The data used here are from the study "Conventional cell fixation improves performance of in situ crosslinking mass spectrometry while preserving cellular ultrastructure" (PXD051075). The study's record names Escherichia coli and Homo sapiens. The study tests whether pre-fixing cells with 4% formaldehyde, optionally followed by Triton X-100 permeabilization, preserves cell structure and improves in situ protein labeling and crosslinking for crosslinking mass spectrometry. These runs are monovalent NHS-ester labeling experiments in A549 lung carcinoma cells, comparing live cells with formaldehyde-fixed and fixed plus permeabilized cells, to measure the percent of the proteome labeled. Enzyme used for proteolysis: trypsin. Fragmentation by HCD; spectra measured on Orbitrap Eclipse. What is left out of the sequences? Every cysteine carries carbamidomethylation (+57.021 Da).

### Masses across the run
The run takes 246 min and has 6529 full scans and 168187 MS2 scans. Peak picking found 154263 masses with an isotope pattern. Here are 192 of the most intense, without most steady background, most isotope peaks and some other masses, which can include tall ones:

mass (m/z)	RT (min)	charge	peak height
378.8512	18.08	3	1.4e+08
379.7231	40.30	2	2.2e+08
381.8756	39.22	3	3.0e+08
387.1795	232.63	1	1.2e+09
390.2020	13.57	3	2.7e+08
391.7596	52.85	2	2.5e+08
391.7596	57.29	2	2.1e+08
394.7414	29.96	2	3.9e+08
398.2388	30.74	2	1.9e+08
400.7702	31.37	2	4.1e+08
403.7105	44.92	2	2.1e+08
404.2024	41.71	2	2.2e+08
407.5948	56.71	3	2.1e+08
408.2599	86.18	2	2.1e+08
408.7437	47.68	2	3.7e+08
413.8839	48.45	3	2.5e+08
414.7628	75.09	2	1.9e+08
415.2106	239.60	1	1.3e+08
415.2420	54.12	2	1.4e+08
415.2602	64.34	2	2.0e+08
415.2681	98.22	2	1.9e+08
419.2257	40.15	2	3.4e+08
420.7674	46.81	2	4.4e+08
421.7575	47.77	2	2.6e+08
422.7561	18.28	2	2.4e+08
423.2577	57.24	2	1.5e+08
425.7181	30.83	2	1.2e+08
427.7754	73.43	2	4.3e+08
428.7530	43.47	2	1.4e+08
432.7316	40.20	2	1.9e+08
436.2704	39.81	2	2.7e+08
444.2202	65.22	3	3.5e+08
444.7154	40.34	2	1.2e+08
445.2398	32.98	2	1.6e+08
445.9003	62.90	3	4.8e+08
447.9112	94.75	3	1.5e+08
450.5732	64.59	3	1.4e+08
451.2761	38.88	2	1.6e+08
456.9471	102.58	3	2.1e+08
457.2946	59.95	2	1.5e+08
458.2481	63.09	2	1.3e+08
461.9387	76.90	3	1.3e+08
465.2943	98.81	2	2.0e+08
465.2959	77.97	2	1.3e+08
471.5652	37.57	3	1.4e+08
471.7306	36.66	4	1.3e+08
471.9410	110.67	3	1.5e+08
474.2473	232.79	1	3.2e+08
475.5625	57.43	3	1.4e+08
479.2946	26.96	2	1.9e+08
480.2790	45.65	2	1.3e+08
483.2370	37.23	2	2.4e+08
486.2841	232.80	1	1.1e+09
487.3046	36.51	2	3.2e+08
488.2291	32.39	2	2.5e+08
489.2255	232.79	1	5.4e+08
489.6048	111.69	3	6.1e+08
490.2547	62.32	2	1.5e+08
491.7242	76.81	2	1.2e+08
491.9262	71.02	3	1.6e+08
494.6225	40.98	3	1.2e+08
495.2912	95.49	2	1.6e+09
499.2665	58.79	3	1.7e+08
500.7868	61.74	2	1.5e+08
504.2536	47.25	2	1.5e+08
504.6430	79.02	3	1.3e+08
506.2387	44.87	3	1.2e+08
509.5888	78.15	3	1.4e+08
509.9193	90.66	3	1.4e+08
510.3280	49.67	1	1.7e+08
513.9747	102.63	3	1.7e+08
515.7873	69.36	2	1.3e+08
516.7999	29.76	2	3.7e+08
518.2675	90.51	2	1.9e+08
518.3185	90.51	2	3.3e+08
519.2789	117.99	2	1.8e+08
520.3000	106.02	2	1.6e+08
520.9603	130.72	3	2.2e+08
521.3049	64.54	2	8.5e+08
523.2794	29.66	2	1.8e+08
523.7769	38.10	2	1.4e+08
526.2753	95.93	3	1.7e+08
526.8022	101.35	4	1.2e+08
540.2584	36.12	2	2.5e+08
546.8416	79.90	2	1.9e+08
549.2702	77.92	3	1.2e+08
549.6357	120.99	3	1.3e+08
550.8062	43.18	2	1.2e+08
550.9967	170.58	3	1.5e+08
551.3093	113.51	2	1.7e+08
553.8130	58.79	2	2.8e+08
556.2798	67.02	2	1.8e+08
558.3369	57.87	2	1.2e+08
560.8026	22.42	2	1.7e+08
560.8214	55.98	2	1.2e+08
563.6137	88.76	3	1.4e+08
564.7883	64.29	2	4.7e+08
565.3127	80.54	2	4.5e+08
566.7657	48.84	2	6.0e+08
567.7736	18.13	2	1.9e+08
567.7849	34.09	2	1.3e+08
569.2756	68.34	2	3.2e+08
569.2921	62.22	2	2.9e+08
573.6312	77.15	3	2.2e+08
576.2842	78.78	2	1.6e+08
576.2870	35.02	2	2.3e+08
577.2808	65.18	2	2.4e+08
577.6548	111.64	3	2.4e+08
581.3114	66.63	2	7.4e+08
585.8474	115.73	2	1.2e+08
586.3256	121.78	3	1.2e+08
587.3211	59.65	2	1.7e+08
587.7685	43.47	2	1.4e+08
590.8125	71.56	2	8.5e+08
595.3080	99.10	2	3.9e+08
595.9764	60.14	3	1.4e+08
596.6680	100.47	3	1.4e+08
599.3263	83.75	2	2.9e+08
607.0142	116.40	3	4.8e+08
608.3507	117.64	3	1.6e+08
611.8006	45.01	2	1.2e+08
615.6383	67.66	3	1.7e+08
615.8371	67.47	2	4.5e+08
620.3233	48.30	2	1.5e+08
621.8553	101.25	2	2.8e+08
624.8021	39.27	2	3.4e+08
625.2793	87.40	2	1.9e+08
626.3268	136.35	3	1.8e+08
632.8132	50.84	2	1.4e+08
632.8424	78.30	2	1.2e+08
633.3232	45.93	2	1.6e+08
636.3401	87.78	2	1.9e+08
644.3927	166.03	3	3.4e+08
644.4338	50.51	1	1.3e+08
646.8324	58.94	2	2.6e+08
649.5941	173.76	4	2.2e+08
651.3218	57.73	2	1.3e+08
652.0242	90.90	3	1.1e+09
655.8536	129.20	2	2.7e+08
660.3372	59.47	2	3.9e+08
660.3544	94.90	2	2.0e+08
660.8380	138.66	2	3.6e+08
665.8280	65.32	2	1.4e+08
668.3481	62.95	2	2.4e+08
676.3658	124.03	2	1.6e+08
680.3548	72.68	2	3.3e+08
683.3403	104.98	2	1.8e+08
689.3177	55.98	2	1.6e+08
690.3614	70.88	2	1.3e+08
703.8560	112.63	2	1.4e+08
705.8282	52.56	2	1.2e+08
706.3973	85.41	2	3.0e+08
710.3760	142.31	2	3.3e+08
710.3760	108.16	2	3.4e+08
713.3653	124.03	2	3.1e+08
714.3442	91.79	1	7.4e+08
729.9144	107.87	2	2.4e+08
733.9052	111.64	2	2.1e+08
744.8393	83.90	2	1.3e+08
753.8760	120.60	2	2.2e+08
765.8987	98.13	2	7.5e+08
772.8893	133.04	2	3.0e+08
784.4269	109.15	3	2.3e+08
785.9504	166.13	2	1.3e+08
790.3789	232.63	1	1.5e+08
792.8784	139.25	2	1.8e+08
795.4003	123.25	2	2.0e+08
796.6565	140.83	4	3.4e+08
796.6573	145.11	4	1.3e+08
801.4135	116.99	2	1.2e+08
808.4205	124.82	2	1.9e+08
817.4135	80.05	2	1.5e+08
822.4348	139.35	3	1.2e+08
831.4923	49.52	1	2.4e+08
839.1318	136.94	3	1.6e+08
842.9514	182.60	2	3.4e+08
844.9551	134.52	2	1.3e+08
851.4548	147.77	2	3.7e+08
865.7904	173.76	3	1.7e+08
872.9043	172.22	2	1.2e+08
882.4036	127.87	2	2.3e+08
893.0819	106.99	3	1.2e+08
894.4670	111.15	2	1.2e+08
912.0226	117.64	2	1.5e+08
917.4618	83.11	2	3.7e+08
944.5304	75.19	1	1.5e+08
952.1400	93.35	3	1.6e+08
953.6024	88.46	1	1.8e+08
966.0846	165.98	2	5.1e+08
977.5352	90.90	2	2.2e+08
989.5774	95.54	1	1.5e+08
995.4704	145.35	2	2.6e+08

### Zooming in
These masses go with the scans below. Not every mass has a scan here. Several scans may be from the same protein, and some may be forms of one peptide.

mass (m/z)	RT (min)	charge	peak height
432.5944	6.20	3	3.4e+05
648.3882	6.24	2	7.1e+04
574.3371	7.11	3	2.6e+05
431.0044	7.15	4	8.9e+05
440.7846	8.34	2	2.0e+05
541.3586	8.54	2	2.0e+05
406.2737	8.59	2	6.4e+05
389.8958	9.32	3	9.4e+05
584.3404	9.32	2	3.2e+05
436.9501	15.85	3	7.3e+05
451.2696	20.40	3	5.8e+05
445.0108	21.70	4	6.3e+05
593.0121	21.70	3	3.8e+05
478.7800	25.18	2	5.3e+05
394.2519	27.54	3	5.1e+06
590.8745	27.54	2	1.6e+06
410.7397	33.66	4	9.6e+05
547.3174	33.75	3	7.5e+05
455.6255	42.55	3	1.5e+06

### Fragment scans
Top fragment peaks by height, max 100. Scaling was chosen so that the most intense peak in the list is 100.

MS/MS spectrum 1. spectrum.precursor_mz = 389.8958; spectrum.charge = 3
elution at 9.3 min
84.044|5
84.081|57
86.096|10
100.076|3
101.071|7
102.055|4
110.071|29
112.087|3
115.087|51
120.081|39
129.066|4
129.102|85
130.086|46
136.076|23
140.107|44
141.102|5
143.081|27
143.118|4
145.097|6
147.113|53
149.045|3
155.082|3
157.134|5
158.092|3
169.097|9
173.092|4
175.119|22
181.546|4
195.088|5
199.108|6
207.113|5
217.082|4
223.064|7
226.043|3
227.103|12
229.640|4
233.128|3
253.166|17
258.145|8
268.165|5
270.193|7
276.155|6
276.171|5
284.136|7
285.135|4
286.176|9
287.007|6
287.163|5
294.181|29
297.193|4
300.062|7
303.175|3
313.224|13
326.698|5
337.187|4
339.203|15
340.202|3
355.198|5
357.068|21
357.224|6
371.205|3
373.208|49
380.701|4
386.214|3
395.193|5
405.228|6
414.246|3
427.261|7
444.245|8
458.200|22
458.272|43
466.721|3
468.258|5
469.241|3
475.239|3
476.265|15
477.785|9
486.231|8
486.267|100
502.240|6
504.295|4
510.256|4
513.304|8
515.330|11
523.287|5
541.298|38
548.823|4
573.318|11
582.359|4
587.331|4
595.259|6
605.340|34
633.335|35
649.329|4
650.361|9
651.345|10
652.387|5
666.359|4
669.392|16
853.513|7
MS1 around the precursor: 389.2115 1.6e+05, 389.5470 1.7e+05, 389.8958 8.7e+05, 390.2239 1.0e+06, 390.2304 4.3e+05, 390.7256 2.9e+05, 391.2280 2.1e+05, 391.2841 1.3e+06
Matches:
* AAATK(prop)KPAPEK	90%
Protein: Large ribosomal subunit protein uL4 (RPL4, P36578)
Matched peaks:
| m/z | ion |
|---|---|
| 84.044 | imm. E-H2O |
| 84.081 | imm. K-NH3 |
| 102.055 | imm. E |
| 115.087 | a2 |
| 129.102 | y1-H2O |
| 130.086 | y1-NH3 |
| 143.081 | b2 |
| 147.113 | y1 |
| 258.145 | y2-H2O |
| 276.155 | y2 |
| 297.193 | int(KPA) |
| 355.198 | y3-H2O |
| 373.208 | y3 |
| 395.193 | int(PAPE) |
| 427.261 | y7(2+) |
| 444.245 | y4 |
| 477.785 | y8(2+) |
| 504.295 | y9-H2O(2+) |
| 513.304 | y9(2+) |
| 523.287 | y5-H2O |
| 541.298 | y5 |
| 548.823 | y10(2+) |
| 669.392 | y6 |
| 853.513 | y7 |

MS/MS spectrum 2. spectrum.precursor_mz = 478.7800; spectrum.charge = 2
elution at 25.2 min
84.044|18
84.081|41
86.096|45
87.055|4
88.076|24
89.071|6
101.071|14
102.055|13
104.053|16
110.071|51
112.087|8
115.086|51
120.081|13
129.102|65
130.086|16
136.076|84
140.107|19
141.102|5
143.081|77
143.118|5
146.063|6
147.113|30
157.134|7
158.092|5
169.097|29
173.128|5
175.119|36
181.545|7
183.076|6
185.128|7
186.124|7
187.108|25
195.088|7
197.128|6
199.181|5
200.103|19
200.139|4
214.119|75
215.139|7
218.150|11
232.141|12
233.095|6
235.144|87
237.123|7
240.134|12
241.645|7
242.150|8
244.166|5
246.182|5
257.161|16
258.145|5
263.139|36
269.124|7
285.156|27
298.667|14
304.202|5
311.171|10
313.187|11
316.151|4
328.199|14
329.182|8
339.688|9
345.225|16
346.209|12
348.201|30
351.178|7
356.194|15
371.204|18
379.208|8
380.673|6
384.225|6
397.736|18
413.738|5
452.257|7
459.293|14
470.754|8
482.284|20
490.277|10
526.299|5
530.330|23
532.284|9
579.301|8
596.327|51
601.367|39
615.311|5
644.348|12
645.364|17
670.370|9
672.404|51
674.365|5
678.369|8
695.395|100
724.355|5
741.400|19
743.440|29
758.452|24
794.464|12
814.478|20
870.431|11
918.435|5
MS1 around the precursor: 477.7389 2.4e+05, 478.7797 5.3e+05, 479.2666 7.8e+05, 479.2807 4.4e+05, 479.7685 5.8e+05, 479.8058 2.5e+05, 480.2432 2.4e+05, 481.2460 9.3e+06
Matches:
* AAAAAAALQAK	99%
Protein: Large ribosomal subunit protein uL4 (RPL4, P36578)
Matched peaks:
| m/z | ion |
|---|---|
| 84.044 | imm. Q-NH3 |
| 84.081 | imm. K-NH3 |
| 86.096 | imm. L/I |
| 101.071 | imm. Q |
| 115.086 | a2 |
| 129.102 | y1-H2O |
| 130.086 | y1-NH3 |
| 143.081 | b2 |
| 147.113 | y1 |
| 186.124 | a3 |
| 200.139 | y2-H2O |
| 214.119 | b3 |
| 218.150 | y2 |
| 257.161 | a4 |
| 285.156 | b4 |
| 313.187 | int(ALQ) |
| 328.199 | y3-H2O |
| 329.182 | y3-NH3 |
| 346.209 | y3 |
| 356.194 | b5 |
| 384.225 | int(AALQ) |
| 459.293 | y4 |
| 530.330 | y5 |
| 601.367 | y6 |
| 672.404 | y7 |
| 743.440 | y8 |
| 814.478 | y9 |
Another precursor seems to contribute: YVVNHLGR [z=2] - y1 175.119, y2 232.141, b2 263.139, y3 345.225, y4 482.284, y5 596.327, y6 695.395, y7 794.464

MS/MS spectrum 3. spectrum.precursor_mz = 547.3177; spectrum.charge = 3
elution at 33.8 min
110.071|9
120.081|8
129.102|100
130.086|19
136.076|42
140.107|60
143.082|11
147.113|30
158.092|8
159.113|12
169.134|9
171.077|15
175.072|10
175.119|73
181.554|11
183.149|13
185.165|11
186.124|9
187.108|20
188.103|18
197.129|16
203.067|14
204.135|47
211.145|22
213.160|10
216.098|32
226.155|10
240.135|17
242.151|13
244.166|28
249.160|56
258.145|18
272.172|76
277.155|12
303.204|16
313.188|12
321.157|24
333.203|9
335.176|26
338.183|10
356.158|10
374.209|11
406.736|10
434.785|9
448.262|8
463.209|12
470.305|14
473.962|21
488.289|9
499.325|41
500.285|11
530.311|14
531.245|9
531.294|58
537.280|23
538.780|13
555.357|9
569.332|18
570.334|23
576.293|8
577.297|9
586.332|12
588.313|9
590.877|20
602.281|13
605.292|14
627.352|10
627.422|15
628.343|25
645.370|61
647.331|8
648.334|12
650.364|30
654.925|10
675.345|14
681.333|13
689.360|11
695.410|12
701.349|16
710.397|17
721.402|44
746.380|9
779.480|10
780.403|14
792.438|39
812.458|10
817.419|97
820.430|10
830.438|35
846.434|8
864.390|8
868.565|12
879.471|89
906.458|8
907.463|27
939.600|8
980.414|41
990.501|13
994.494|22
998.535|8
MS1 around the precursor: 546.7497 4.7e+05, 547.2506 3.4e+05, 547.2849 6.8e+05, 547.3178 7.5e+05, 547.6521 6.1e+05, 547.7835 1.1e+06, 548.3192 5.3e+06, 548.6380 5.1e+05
Matches:
* SDEKAAVAGK(prop)KPVVGK	85%
Protein: Large ribosomal subunit protein uL4 (RPL4, P36578)
Matched peaks:
| m/z | ion |
|---|---|
| 129.102 | y1-H2O |
| 130.086 | y1-NH3 |
| 147.113 | y1 |
| 175.072 | a2 |
| 186.124 | y2-H2O |
| 187.108 | y2-NH3 |
| 203.067 | b2 |
| 204.135 | y2 |
| 303.204 | y3 |
| 434.785 | y8(2+) |
| 470.305 | y9(2+) |
| 499.325 | y5 |
| 531.245 | b5 |
| 555.357 | y11(2+) |
| 590.877 | y12(2+) |
| 602.281 | b6 |
| 627.422 | y6 |
| 654.925 | y13(2+) |
| 701.349 | b7 |
| 710.397 | b14-NH3(2+) |
| 868.565 | y8 |
| 939.600 | y9 |

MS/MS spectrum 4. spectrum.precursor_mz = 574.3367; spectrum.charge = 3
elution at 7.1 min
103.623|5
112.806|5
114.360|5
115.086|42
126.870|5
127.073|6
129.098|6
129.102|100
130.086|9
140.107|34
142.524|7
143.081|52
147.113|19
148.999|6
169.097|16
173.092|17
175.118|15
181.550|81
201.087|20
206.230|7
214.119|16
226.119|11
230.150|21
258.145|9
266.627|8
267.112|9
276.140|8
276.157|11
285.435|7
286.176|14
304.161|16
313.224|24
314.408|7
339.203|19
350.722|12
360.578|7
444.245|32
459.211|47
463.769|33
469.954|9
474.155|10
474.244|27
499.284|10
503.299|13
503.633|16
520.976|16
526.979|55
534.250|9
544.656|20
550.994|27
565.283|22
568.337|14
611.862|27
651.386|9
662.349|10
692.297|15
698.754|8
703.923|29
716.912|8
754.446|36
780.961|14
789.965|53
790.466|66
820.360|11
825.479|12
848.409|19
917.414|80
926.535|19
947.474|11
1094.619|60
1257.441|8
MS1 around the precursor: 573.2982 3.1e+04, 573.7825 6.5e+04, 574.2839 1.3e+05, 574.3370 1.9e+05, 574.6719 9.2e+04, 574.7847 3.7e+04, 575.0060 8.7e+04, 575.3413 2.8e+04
Compared with scan 1, the neutral mass is about 553.32 Da heavier. Recurring here: that scan's b2, y1 and y2. Moved by the same mass, divided by the ion's charge: that scan's y3 to 926.535 (y8 here), y5 to 1094.619 (y10 here), y7(2+) to 703.923 (y12(2+) here), y8(2+) to 754.446 (y13(2+) here), y9(2+) to 789.965 (y14(2+) here).
Matches:
* AAATK(prop)KPAPEKKPAEK	90%
Protein: Large ribosomal subunit protein uL4 (RPL4, P36578)
Matched peaks:
| m/z | ion |
|---|---|
| 115.086 | a2 |
| 129.102 | y1-H2O |
| 130.086 | y1-NH3 |
| 143.081 | b2 |
| 147.113 | y1 |
| 214.119 | b3 |
| 258.145 | y2-H2O |
| 276.157 | y2 |
| 350.722 | y6(2+) |
| 444.245 | y4 |
| 463.769 | y8(2+) |
| 499.284 | b5 |
| 503.299 | y13(3+) |
| 503.633 | y13(3+)+i |
| 526.979 | y14(3+) |
| 568.337 | precursor-H2O(3+) |
| 611.862 | y11(2+) |
| 651.386 | int(PAPEKK) |
| 703.923 | y12(2+) |
| 754.446 | y13(2+) |
| 780.961 | y14-H2O(2+) |
| 789.965 | y14(2+) |
| 790.466 | y14(2+)+i |
| 825.479 | y15(2+) |
| 926.535 | y8 |
| 1094.619 | y10 |

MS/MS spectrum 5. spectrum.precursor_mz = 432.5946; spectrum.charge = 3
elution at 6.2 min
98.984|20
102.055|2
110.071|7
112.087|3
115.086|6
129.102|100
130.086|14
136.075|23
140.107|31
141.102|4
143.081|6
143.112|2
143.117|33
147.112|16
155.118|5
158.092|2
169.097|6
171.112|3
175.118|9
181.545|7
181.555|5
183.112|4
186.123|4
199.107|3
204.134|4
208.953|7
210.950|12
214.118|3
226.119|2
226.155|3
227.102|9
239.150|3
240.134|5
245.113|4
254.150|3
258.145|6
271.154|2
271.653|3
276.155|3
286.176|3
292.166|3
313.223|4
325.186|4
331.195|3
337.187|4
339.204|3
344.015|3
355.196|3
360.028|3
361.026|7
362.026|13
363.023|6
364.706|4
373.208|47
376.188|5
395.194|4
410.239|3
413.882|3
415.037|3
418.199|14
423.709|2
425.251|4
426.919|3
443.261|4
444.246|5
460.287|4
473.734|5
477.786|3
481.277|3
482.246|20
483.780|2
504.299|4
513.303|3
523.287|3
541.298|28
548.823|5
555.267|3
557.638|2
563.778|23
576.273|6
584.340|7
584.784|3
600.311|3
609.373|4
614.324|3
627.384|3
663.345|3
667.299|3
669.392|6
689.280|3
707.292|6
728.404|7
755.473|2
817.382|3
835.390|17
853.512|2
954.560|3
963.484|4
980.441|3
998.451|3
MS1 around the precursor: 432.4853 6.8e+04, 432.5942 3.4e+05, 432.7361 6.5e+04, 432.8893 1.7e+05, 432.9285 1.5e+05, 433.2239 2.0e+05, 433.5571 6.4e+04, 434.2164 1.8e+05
Relative to scan 1, this peptide measures about 128.10 Da heavier. Shared peaks include that scan's y3, y4, y5, y6, y7, y8(2+), y9(2+) and y10(2+).
Matches:
* KAAATK(prop)KPAPEK	90%
Protein: Large ribosomal subunit protein uL4 (RPL4, P36578)
Matched peaks:
| m/z | ion |
|---|---|
| 102.055 | imm. E |
| 129.102 | y1-H2O |
| 130.086 | y1-NH3 |
| 147.112 | y1 |
| 183.112 | b2-NH3 |
| 214.118 | int(AAA) |
| 254.150 | b3-NH3 |
| 258.145 | y2-H2O |
| 271.154 | y5(2+) |
| 276.155 | y2 |
| 325.186 | b4-NH3 |
| 355.196 | y3-H2O |
| 373.208 | y3 |
| 395.194 | int(PAPE) |
| 425.251 | b5-H2O |
| 426.919 | precursor-NH3(3+) |
| 443.261 | b5 |
| 444.246 | y4 |
| 477.786 | y8(2+) |
| 504.299 | y9-H2O(2+) |
| 513.303 | y9(2+) |
| 523.287 | y5-H2O |
| 541.298 | y5 |
| 548.823 | y10(2+) |
| 584.340 | y11(2+) |
| 609.373 | b6-H2O |
| 627.384 | b6 |
| 669.392 | y6 |
| 755.473 | b7 |
| 853.512 | y7 |
| 954.560 | y8 |

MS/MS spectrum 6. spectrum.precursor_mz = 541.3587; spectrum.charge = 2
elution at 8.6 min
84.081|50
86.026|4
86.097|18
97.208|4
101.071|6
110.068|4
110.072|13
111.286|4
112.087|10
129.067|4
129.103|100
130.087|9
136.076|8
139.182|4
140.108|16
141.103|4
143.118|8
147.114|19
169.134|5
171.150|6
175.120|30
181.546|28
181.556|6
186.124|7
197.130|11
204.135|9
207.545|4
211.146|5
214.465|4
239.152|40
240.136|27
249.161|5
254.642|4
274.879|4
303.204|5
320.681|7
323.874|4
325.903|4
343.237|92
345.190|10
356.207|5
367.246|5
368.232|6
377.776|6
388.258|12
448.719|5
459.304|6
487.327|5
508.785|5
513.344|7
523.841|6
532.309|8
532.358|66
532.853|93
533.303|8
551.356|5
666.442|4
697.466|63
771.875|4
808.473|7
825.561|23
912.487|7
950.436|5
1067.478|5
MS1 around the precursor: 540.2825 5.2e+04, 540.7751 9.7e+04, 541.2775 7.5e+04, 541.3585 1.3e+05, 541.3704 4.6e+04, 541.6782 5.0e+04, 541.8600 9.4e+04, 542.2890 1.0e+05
Matches:
* KQKK(prop)PLVGK	85%
Protein: Large ribosomal subunit protein uL4 (RPL4, P36578)
Matched peaks:
| m/z | ion |
|---|---|
| 84.081 | imm. K-NH3 |
| 86.097 | imm. L/I |
| 101.071 | imm. Q |
| 129.103 | y1-H2O |
| 130.087 | y1-NH3 |
| 147.114 | y1 |
| 186.124 | y2-H2O |
| 204.135 | y2 |
| 211.146 | int(PL) |
| 239.152 | b2-H2O |
| 240.136 | b2-NH3 |
| 303.204 | y3 |
| 367.246 | b3-H2O |
| 368.232 | b3-NH3 |
| 459.304 | b8-H2O(2+) |
| 513.344 | y5 |
| 532.358 | precursor-H2O(2+) |
| 532.853 | precursor-NH3(2+) |
| 697.466 | y6 |
| 825.561 | y7 |

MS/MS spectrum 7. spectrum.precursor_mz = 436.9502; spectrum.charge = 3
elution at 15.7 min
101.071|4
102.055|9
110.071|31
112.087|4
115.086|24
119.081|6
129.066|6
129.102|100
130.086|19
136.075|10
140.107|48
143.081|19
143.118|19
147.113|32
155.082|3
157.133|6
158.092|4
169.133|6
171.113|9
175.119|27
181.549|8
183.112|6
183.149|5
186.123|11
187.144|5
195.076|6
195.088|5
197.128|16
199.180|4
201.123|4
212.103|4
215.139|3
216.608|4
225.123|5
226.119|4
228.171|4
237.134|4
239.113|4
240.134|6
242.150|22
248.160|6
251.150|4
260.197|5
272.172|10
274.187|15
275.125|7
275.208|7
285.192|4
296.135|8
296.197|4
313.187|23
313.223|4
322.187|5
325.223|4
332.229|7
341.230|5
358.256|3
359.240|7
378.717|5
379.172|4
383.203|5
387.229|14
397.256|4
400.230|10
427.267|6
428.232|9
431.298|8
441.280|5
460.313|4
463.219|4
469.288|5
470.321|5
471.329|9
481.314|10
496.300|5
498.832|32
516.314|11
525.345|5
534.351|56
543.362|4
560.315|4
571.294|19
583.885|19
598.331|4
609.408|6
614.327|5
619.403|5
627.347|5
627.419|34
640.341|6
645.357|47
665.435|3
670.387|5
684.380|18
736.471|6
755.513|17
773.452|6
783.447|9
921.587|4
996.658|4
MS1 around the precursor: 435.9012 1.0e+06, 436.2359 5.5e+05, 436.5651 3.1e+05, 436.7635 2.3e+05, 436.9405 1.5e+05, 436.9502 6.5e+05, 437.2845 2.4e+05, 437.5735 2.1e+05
Matches:
* AAVAGK(prop)KPVVGKK	90%
Protein: Large ribosomal subunit protein uL4 (RPL4, P36578)
Matched peaks:
| m/z | ion |
|---|---|
| 115.086 | a2 |
| 129.102 | y1-H2O |
| 130.086 | y1-NH3 |
| 143.081 | b2 |
| 147.113 | y1 |
| 242.150 | b3 |
| 275.208 | y2 |
| 285.192 | a4 |
| 296.197 | int(PVV) |
| 313.187 | b4 |
| 325.223 | int(KPV) |
| 332.229 | y3 |
| 431.298 | y4 |
| 441.280 | int(AGK(prop)K) |
| 470.321 | y8(2+) |
| 481.314 | int(PVVGK) |
| 498.832 | y9(2+) |
| 534.351 | y10(2+) |
| 583.885 | y11(2+) |
| 619.403 | y12(2+) |
| 627.419 | y6 |
| 755.513 | y7 |
| 996.658 | y9 |

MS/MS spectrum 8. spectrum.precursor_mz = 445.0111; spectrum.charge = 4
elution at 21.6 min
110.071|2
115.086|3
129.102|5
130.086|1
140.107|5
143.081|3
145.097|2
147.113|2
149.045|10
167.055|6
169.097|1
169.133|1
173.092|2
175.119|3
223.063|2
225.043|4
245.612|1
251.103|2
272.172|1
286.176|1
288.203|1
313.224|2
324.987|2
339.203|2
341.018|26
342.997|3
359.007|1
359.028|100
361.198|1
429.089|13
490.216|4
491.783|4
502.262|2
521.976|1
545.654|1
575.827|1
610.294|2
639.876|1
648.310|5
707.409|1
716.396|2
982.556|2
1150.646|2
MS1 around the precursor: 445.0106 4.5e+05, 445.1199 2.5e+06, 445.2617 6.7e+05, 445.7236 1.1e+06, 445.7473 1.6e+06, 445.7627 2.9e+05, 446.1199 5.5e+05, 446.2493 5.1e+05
Matches:
* AAATK(prop)KPAPEKK(prop)PAEK	20%
* AAATK(prop)KPAPEK(prop)KPAEK	15%
Positional isomers that this scan does not fully resolve.
Protein: Large ribosomal subunit protein uL4 (RPL4, P36578), if the peptide is right
Matched peaks for the first candidate:
| m/z | ion |
|---|---|
| 115.086 | a2 |
| 129.102 | y1-H2O |
| 130.086 | y1-NH3 |
| 143.081 | b2 |
| 147.113 | y1 |
| 491.783 | y8(2+) |
| 521.976 | y13(3+) |
| 545.654 | y14(3+) |
| 575.827 | y10(2+) |
| 639.876 | y11(2+) |
| 707.409 | b7-NH3 |
| 982.556 | y8 |
| 1150.646 | y10 |

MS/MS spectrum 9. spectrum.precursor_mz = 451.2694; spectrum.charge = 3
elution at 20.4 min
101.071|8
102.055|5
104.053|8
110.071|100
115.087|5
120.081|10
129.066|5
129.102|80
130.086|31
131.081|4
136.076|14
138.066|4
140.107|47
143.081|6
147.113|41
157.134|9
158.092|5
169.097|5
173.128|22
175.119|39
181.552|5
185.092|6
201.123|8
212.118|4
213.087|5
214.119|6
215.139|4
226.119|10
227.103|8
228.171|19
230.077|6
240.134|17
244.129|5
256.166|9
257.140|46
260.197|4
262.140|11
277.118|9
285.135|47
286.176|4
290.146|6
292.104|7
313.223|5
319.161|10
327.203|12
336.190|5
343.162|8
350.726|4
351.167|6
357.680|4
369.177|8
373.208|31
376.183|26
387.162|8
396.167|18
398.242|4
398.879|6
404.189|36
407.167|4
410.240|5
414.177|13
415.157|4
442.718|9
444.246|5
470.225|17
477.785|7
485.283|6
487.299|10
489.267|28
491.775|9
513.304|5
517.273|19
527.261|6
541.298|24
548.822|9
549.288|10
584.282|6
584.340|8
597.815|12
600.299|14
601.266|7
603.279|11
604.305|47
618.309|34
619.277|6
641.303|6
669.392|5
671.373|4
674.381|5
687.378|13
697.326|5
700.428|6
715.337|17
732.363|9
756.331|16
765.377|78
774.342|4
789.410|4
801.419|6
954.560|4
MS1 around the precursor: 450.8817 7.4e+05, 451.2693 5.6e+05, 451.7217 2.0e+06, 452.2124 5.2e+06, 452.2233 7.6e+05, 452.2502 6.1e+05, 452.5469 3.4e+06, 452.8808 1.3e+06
Compared with scan 5, the neutral mass is about 56.02 Da heavier. Shared peaks include that scan's y4, y5, y6, y8, y8(2+), y9(2+), y10(2+) and y11(2+).
Matches:
* K(prop)AAATK(prop)KPAPEK	85%
* K(prop)AAATKK(prop)PAPEK	5%
Positional isomers that this scan does not fully resolve.
Protein: Large ribosomal subunit protein uL4 (RPL4, P36578)
Matched peaks for the first candidate:
| m/z | ion |
|---|---|
| 102.055 | imm. E |
| 129.102 | y1-H2O |
| 130.086 | y1-NH3 |
| 147.113 | y1 |
| 157.134 | a1 |
| 228.171 | a2 |
| 256.166 | b2 |
| 327.203 | b3 |
| 373.208 | y3 |
| 398.242 | b4 |
| 444.246 | y4 |
| 477.785 | y8(2+) |
| 513.304 | y9(2+) |
| 541.298 | y5 |
| 548.822 | y10(2+) |
| 584.340 | y11(2+) |
| 669.392 | y6 |
| 954.560 | y8 |

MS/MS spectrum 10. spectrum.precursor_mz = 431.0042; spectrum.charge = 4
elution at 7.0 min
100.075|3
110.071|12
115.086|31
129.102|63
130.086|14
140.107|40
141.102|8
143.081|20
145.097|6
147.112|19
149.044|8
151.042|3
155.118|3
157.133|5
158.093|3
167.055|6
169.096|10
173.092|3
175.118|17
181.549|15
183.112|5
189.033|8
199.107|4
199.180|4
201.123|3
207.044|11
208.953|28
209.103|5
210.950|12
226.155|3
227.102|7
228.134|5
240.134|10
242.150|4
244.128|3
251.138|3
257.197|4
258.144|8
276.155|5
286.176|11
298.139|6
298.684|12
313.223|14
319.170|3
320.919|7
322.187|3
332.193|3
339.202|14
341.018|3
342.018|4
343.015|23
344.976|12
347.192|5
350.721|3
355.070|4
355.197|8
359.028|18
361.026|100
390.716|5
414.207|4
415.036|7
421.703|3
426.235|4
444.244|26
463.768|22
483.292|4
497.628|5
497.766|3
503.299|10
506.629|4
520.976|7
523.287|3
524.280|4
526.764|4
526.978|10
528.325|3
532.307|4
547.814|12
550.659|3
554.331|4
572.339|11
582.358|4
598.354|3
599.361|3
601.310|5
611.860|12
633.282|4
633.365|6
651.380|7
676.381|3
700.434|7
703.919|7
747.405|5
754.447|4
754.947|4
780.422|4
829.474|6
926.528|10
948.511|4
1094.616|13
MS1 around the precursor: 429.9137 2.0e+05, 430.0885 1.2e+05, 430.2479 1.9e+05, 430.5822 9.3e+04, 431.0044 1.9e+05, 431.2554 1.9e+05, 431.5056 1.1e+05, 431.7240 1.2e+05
The same neutral mass as scan 4, in a different charge state and at about the same time. Recurring here: that scan's y8, y8(2+), y10, y11(2+), y12(2+), y13(2+), y13(3+) and y14(3+).
Matches:
* AAATK(prop)KPAPEKKPAEK	85%
Protein: Large ribosomal subunit protein uL4 (RPL4, P36578)
Matched peaks:
| m/z | ion |
|---|---|
| 115.086 | a2 |
| 129.102 | y1-H2O |
| 130.086 | y1-NH3 |
| 143.081 | b2 |
| 147.112 | y1 |
| 242.150 | b7(3+) |
| 244.128 | int(AAT) |
| 258.144 | y2-H2O |
| 276.155 | y2 |
| 298.139 | int(APE) |
| 347.192 | y3 |
| 350.721 | y6(2+) |
| 355.197 | int(PEK) |
| 426.235 | y4-H2O |
| 444.244 | y4 |
| 463.768 | y8(2+) |
| 483.292 | int(PEKK) |
| 503.299 | y13(3+) |
| 523.287 | int(PAPEK) |
| 526.978 | y14(3+) |
| 547.814 | y10(2+) |
| 550.659 | y15(3+) |
| 554.331 | y5-H2O |
| 572.339 | y5 |
| 611.860 | y11(2+) |
| 651.380 | int(PAPEKK) |
| 700.434 | y6 |
| 703.919 | y12(2+) |
| 754.447 | y13(2+) |
| 754.947 | y13(2+)+i |
| 829.474 | y7 |
| 926.528 | y8 |
| 1094.616 | y10 |

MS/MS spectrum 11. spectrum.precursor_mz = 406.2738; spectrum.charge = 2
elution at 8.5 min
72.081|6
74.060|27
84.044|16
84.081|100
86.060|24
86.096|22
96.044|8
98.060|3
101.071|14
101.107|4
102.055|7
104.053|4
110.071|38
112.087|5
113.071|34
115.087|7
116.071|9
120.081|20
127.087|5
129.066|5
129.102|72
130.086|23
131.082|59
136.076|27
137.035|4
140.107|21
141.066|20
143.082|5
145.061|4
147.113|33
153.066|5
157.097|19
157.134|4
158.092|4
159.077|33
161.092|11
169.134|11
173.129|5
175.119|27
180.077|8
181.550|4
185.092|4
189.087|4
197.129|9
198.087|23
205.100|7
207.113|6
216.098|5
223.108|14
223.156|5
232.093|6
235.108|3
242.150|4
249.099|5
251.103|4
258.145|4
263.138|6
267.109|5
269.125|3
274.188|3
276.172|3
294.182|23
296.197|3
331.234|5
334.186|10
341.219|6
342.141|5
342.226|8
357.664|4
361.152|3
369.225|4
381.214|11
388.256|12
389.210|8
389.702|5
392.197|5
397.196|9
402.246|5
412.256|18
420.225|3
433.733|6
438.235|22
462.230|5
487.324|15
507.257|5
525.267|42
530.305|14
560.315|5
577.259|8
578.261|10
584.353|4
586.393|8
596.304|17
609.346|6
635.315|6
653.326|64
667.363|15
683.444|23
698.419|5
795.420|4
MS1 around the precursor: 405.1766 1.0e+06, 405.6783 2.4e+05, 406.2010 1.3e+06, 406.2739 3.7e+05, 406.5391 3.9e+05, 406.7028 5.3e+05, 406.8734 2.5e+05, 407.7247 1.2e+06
Matches:
* KPVVGK(prop)K	40%
Protein: Large ribosomal subunit protein uL4 (RPL4, P36578), if the peptide is right
Matched peaks:
| m/z | ion |
|---|---|
| 72.081 | imm. V |
| 84.081 | imm. K-NH3 |
| 101.107 | a1 |
| 129.102 | y1-H2O |
| 130.086 | y1-NH3 |
| 147.113 | y1 |
| 331.234 | y2 |
| 342.226 | y6(2+) |
| 388.256 | y3 |
| 487.324 | y4 |
| 586.393 | y5 |
| 683.444 | y6 |

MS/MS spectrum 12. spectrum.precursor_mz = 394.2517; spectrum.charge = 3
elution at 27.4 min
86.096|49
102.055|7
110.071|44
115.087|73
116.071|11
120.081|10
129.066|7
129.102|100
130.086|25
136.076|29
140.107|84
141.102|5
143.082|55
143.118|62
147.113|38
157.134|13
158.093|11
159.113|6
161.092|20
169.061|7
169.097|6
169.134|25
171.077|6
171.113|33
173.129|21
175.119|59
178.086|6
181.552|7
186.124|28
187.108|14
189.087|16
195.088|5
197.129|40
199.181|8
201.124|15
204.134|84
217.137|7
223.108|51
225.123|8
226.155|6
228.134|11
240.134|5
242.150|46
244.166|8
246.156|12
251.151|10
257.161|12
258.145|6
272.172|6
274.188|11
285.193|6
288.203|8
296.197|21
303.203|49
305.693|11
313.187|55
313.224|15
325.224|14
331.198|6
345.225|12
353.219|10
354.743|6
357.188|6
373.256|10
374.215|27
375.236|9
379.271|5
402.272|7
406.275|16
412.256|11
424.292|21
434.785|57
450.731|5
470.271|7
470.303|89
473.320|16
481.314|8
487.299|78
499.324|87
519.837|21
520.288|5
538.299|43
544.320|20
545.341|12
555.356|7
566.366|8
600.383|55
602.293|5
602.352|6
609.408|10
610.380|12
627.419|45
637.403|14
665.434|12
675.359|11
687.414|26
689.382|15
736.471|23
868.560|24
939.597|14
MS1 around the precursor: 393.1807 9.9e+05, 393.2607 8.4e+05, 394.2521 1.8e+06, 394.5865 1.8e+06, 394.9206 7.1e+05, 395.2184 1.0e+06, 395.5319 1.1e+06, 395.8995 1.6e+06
Against scan 7, the neutral mass is about 128.10 Da lighter. The peaks in common include that scan's b2, b3, b4 and y1. Shifted by that mass, divided by the ion's charge: scan 7's y3 to 204.134 (y2 here), y4 to 303.203 (y3 here), y6 to 499.324 (y5 here), y7 to 627.419 (y6 here), y8(2+) to 406.275 (y7(2+) here).
Matches:
* AAVAGK(prop)KPVVGK	85%
Protein: Large ribosomal subunit protein uL4 (RPL4, P36578)
Matched peaks:
| m/z | ion |
|---|---|
| 115.087 | a2 |
| 129.102 | y1-H2O |
| 130.086 | y1-NH3 |
| 143.082 | b2 |
| 147.113 | y1 |
| 186.124 | y2-H2O |
| 187.108 | y2-NH3 |
| 204.134 | y2 |
| 228.134 | int(VAG) |
| 242.150 | b3 |
| 285.193 | y3-H2O |
| 296.197 | int(PVV) |
| 303.203 | y3 |
| 313.187 | b4 |
| 325.224 | int(KPV) |
| 353.219 | int(PVVG) |
| 402.272 | y4 |
| 406.275 | y7(2+) |
| 412.256 | int(VAGK(prop)) |
| 424.292 | int(KPVV) |
| 434.785 | y8(2+) |
| 470.303 | y9(2+) |
| 499.324 | y5 |
| 519.837 | y10(2+) |
| 555.356 | y11(2+) |
| 627.419 | y6 |
| 868.560 | y8 |
| 939.597 | y9 |

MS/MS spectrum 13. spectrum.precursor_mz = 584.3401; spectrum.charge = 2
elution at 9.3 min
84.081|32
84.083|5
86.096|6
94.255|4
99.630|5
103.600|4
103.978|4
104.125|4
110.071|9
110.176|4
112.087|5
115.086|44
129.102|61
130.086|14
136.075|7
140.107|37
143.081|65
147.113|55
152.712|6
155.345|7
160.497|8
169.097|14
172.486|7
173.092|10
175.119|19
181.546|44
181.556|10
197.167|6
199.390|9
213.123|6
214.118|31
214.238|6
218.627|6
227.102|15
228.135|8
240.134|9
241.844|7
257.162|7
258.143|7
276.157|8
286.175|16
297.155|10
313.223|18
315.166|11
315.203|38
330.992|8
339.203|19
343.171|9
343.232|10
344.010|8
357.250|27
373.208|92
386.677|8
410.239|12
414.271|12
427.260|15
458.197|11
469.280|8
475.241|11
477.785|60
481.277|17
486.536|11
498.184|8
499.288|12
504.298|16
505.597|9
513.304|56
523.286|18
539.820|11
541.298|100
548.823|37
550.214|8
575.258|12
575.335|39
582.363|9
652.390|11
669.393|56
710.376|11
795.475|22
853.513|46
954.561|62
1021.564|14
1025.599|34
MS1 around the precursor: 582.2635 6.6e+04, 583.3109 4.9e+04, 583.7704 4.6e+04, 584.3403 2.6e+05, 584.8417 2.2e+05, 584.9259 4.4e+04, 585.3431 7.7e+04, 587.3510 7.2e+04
The same neutral mass as scan 1, at another charge and at about the same time. Shared peaks include scan 1's y3, y5, y6, y7, y7(2+), y8(2+), y9(2+) and y10(2+).
Matches:
* AAATK(prop)KPAPEK	90%
Protein: Large ribosomal subunit protein uL4 (RPL4, P36578)
Matched peaks:
| m/z | ion |
|---|---|
| 84.081 | imm. K-NH3 |
| 115.086 | a2 |
| 129.102 | y1-H2O |
| 130.086 | y1-NH3 |
| 143.081 | b2 |
| 147.113 | y1 |
| 169.097 | int(PA) |
| 173.092 | int(AT) |
| 214.118 | b3 |
| 227.102 | int(PE) |
| 258.143 | y2-H2O |
| 276.157 | y2 |
| 286.175 | int(TK(prop)) |
| 297.155 | b4-H2O |
| 313.223 | int(K(prop)K) |
| 315.166 | b4 |
| 373.208 | y3 |
| 414.271 | int(TK(prop)K) |
| 427.260 | y7(2+) |
| 477.785 | y8(2+) |
| 481.277 | b5-H2O |
| 499.288 | b5 |
| 504.298 | y9-H2O(2+) |
| 513.304 | y9(2+) |
| 523.286 | y5-H2O |
| 539.820 | y10-H2O(2+) |
| 541.298 | y5 |
| 548.823 | y10(2+) |
| 575.335 | precursor-H2O(2+) |
| 669.393 | y6 |
| 795.475 | b8 |
| 853.513 | y7 |
| 954.561 | y8 |
| 1021.564 | b10 |
| 1025.599 | y9 |

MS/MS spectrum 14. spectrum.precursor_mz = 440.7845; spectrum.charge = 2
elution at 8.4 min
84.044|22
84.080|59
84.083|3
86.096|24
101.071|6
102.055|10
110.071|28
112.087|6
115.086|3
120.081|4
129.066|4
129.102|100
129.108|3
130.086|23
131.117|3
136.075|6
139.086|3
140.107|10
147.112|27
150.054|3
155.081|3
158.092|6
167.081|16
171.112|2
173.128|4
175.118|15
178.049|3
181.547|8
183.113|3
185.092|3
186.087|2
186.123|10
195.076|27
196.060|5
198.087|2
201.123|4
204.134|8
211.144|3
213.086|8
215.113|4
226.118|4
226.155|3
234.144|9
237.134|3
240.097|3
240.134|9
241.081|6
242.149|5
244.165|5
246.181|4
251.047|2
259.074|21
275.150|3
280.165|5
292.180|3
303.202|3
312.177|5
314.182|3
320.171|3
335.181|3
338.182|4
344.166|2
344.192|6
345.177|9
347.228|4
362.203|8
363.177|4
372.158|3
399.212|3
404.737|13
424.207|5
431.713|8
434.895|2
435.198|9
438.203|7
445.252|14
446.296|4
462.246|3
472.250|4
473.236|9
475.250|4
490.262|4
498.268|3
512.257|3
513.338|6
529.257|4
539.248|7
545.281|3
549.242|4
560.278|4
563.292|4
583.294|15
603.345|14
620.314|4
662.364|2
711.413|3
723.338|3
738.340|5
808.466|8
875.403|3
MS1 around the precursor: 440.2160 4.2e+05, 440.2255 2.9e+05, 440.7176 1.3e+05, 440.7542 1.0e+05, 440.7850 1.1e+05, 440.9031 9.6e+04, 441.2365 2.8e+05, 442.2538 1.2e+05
Relative to scan 6, the neutral mass is about 201.15 Da lighter. The peaks in common include scan 6's y1, y2, y3 and y5.
Matches:
* (pyro)-QKKPLVGK	60%
Protein: Large ribosomal subunit protein uL4 (RPL4, P36578), if the peptide is right
Matched peaks:
| m/z | ion |
|---|---|
| 84.044 | a1 |
| 84.080 | imm. K-NH3 |
| 86.096 | imm. L/I |
| 101.071 | imm. Q |
| 129.102 | y1-H2O |
| 130.086 | y1-NH3 |
| 147.112 | y1 |
| 186.123 | y2-H2O |
| 204.134 | y2 |
| 240.134 | b2 |
| 303.202 | y3 |
| 513.338 | y5 |

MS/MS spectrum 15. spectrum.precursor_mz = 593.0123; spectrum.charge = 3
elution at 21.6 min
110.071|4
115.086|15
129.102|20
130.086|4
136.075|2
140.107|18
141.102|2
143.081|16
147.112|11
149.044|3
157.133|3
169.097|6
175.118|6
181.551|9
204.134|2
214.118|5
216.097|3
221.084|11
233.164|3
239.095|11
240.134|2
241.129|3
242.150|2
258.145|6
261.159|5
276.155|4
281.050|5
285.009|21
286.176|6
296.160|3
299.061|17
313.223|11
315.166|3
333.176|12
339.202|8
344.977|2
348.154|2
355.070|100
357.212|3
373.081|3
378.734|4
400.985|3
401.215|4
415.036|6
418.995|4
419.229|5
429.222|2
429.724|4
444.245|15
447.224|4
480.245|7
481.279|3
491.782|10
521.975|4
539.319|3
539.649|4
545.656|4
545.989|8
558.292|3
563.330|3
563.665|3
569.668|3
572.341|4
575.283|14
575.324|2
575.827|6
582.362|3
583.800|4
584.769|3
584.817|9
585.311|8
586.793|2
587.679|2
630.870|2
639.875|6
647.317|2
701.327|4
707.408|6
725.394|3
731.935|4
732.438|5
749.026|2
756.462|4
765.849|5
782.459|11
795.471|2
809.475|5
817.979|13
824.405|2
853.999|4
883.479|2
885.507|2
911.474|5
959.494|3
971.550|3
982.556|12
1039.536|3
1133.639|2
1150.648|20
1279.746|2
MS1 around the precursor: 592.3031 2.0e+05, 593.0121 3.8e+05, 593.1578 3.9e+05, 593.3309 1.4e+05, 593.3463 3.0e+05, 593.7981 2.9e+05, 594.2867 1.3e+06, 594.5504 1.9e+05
Relative to scan 4, this peptide measures about 56.03 Da heavier. Shared peaks include that scan's b2, b3, y1, y2 and y4. Moved by the same mass, divided by the ion's charge: that scan's y6(2+) to 378.734, y8 to 982.556, y8(2+) to 491.782, y10 to 1150.648, y11(2+) to 639.875.
Matches:
* AAATK(prop)KPAPEK(prop)KPAEK	85%
Protein: Large ribosomal subunit protein uL4 (RPL4, P36578)
Matched peaks:
| m/z | ion |
|---|---|
| 115.086 | a2 |
| 129.102 | y1-H2O |
| 130.086 | y1-NH3 |
| 143.081 | b2 |
| 147.112 | y1 |
| 214.118 | b3 |
| 258.145 | y2-H2O |
| 276.155 | y2 |
| 315.166 | b4 |
| 339.202 | int(ATK(prop)-H2O) |
| 357.212 | int(ATK(prop)) |
| 378.734 | y6(2+) |
| 444.245 | y4 |
| 481.279 | b5-H2O |
| 491.782 | y8(2+) |
| 521.975 | y13(3+) |
| 539.319 | int(PEK(prop)K) |
| 545.656 | y14(3+) |
| 572.341 | y5 |
| 575.827 | y10(2+) |
| 630.870 | y11-H2O(2+) |
| 639.875 | y11(2+) |
| 707.408 | b7-NH3 |
| 731.935 | y12(2+) |
| 732.438 | y12(2+)+i |
| 756.462 | y6 |
| 782.459 | y13(2+) |
| 795.471 | b8 |
| 817.979 | y14(2+) |
| 885.507 | y7 |
| 982.556 | y8 |
| 1150.648 | y10 |

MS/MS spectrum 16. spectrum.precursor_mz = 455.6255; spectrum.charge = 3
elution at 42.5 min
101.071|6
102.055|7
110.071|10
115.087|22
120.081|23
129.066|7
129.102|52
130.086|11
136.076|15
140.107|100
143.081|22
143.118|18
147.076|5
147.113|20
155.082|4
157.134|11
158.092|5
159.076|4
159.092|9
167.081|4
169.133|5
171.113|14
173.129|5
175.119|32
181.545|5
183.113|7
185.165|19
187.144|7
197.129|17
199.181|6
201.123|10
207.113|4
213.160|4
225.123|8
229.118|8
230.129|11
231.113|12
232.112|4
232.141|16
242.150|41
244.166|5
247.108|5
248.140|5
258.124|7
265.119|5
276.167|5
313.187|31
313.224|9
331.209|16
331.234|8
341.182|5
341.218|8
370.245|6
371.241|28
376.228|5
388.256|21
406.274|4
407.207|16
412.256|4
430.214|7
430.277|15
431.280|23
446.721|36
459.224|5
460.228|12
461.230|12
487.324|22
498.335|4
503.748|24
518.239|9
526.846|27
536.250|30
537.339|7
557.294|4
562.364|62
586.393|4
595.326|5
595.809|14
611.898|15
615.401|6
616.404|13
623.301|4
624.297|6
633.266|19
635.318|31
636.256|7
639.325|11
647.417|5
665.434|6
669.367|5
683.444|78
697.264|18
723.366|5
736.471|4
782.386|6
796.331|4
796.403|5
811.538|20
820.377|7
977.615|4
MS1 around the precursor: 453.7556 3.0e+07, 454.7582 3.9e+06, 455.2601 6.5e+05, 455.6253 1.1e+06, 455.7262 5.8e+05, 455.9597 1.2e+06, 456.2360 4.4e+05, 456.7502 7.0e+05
Relative to scan 7, this peptide measures about 56.03 Da heavier. The peaks in common include that scan's b2, b3, b4 and y1. Moved by the same mass: scan 7's y2 to 331.234, y3 to 388.256, y4 to 487.324, y6 to 683.444, y7 to 811.538.
Matches:
* AAVAGK(prop)KPVVGK(prop)K	90%
Protein: Large ribosomal subunit protein uL4 (RPL4, P36578)
Matched peaks:
| m/z | ion |
|---|---|
| 115.087 | a2 |
| 129.102 | y1-H2O |
| 130.086 | y1-NH3 |
| 143.081 | b2 |
| 147.113 | y1 |
| 242.150 | b3 |
| 244.166 | y4(2+) |
| 313.187 | b4 |
| 313.224 | y2-H2O |
| 331.234 | y2 |
| 341.218 | int(VGK(prop)) |
| 370.245 | y3-H2O |
| 388.256 | y3 |
| 406.274 | y7(2+) |
| 412.256 | int(VAGK(prop)) |
| 487.324 | y4 |
| 498.335 | y8(2+) |
| 526.846 | y9(2+) |
| 537.339 | int(PVVGK(prop)) |
| 562.364 | y10(2+) |
| 586.393 | y5 |
| 611.898 | y11(2+) |
| 647.417 | y12(2+) |
| 683.444 | y6 |
| 811.538 | y7 |
| 977.615 | b10 |

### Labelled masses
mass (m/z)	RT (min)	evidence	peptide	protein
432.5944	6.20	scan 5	KAAATK(prop)KPAPEK	RPL4
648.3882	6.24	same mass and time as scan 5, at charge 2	KAAATK(prop)KPAPEK	RPL4
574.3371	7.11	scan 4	AAATK(prop)KPAPEKKPAEK	RPL4
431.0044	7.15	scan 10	AAATK(prop)KPAPEKKPAEK	RPL4
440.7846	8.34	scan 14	(pyro)-QKKPLVGK (uncertain)	RPL4, if the peptide is right
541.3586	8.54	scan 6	KQKK(prop)PLVGK	RPL4
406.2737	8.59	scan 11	KPVVGK(prop)K (only a guess)	RPL4, if the peptide is right
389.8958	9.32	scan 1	AAATK(prop)KPAPEK	RPL4
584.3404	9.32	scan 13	AAATK(prop)KPAPEK	RPL4
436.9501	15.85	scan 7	AAVAGK(prop)KPVVGKK	RPL4
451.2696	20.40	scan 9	K(prop)AAATK(prop)KPAPEK (site uncertain)	RPL4
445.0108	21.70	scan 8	AAATK(prop)KPAPEKK(prop)PAEK (only a guess)	RPL4, if the peptide is right
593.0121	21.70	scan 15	AAATK(prop)KPAPEK(prop)KPAEK	RPL4
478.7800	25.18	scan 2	AAAAAAALQAK	RPL4
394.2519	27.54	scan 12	AAVAGK(prop)KPVVGK	RPL4
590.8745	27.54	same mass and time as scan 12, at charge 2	AAVAGK(prop)KPVVGK	RPL4
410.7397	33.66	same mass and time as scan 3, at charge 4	SDEKAAVAGK(prop)KPVVGK	RPL4
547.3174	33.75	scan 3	SDEKAAVAGK(prop)KPVVGK	RPL4
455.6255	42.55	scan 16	AAVAGK(prop)KPVVGK(prop)K	RPL4

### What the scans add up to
- Scans 1, 2, 3, 4, 5, 6, 7, 9, 10, 12, 13, 15 and 16: 8 peptides of Large ribosomal subunit protein uL4 (RPL4, P36578). These scans cover residues 354-381 and 391-416 of its 427 residues. Scans 8, 11 and 14 may belong here too.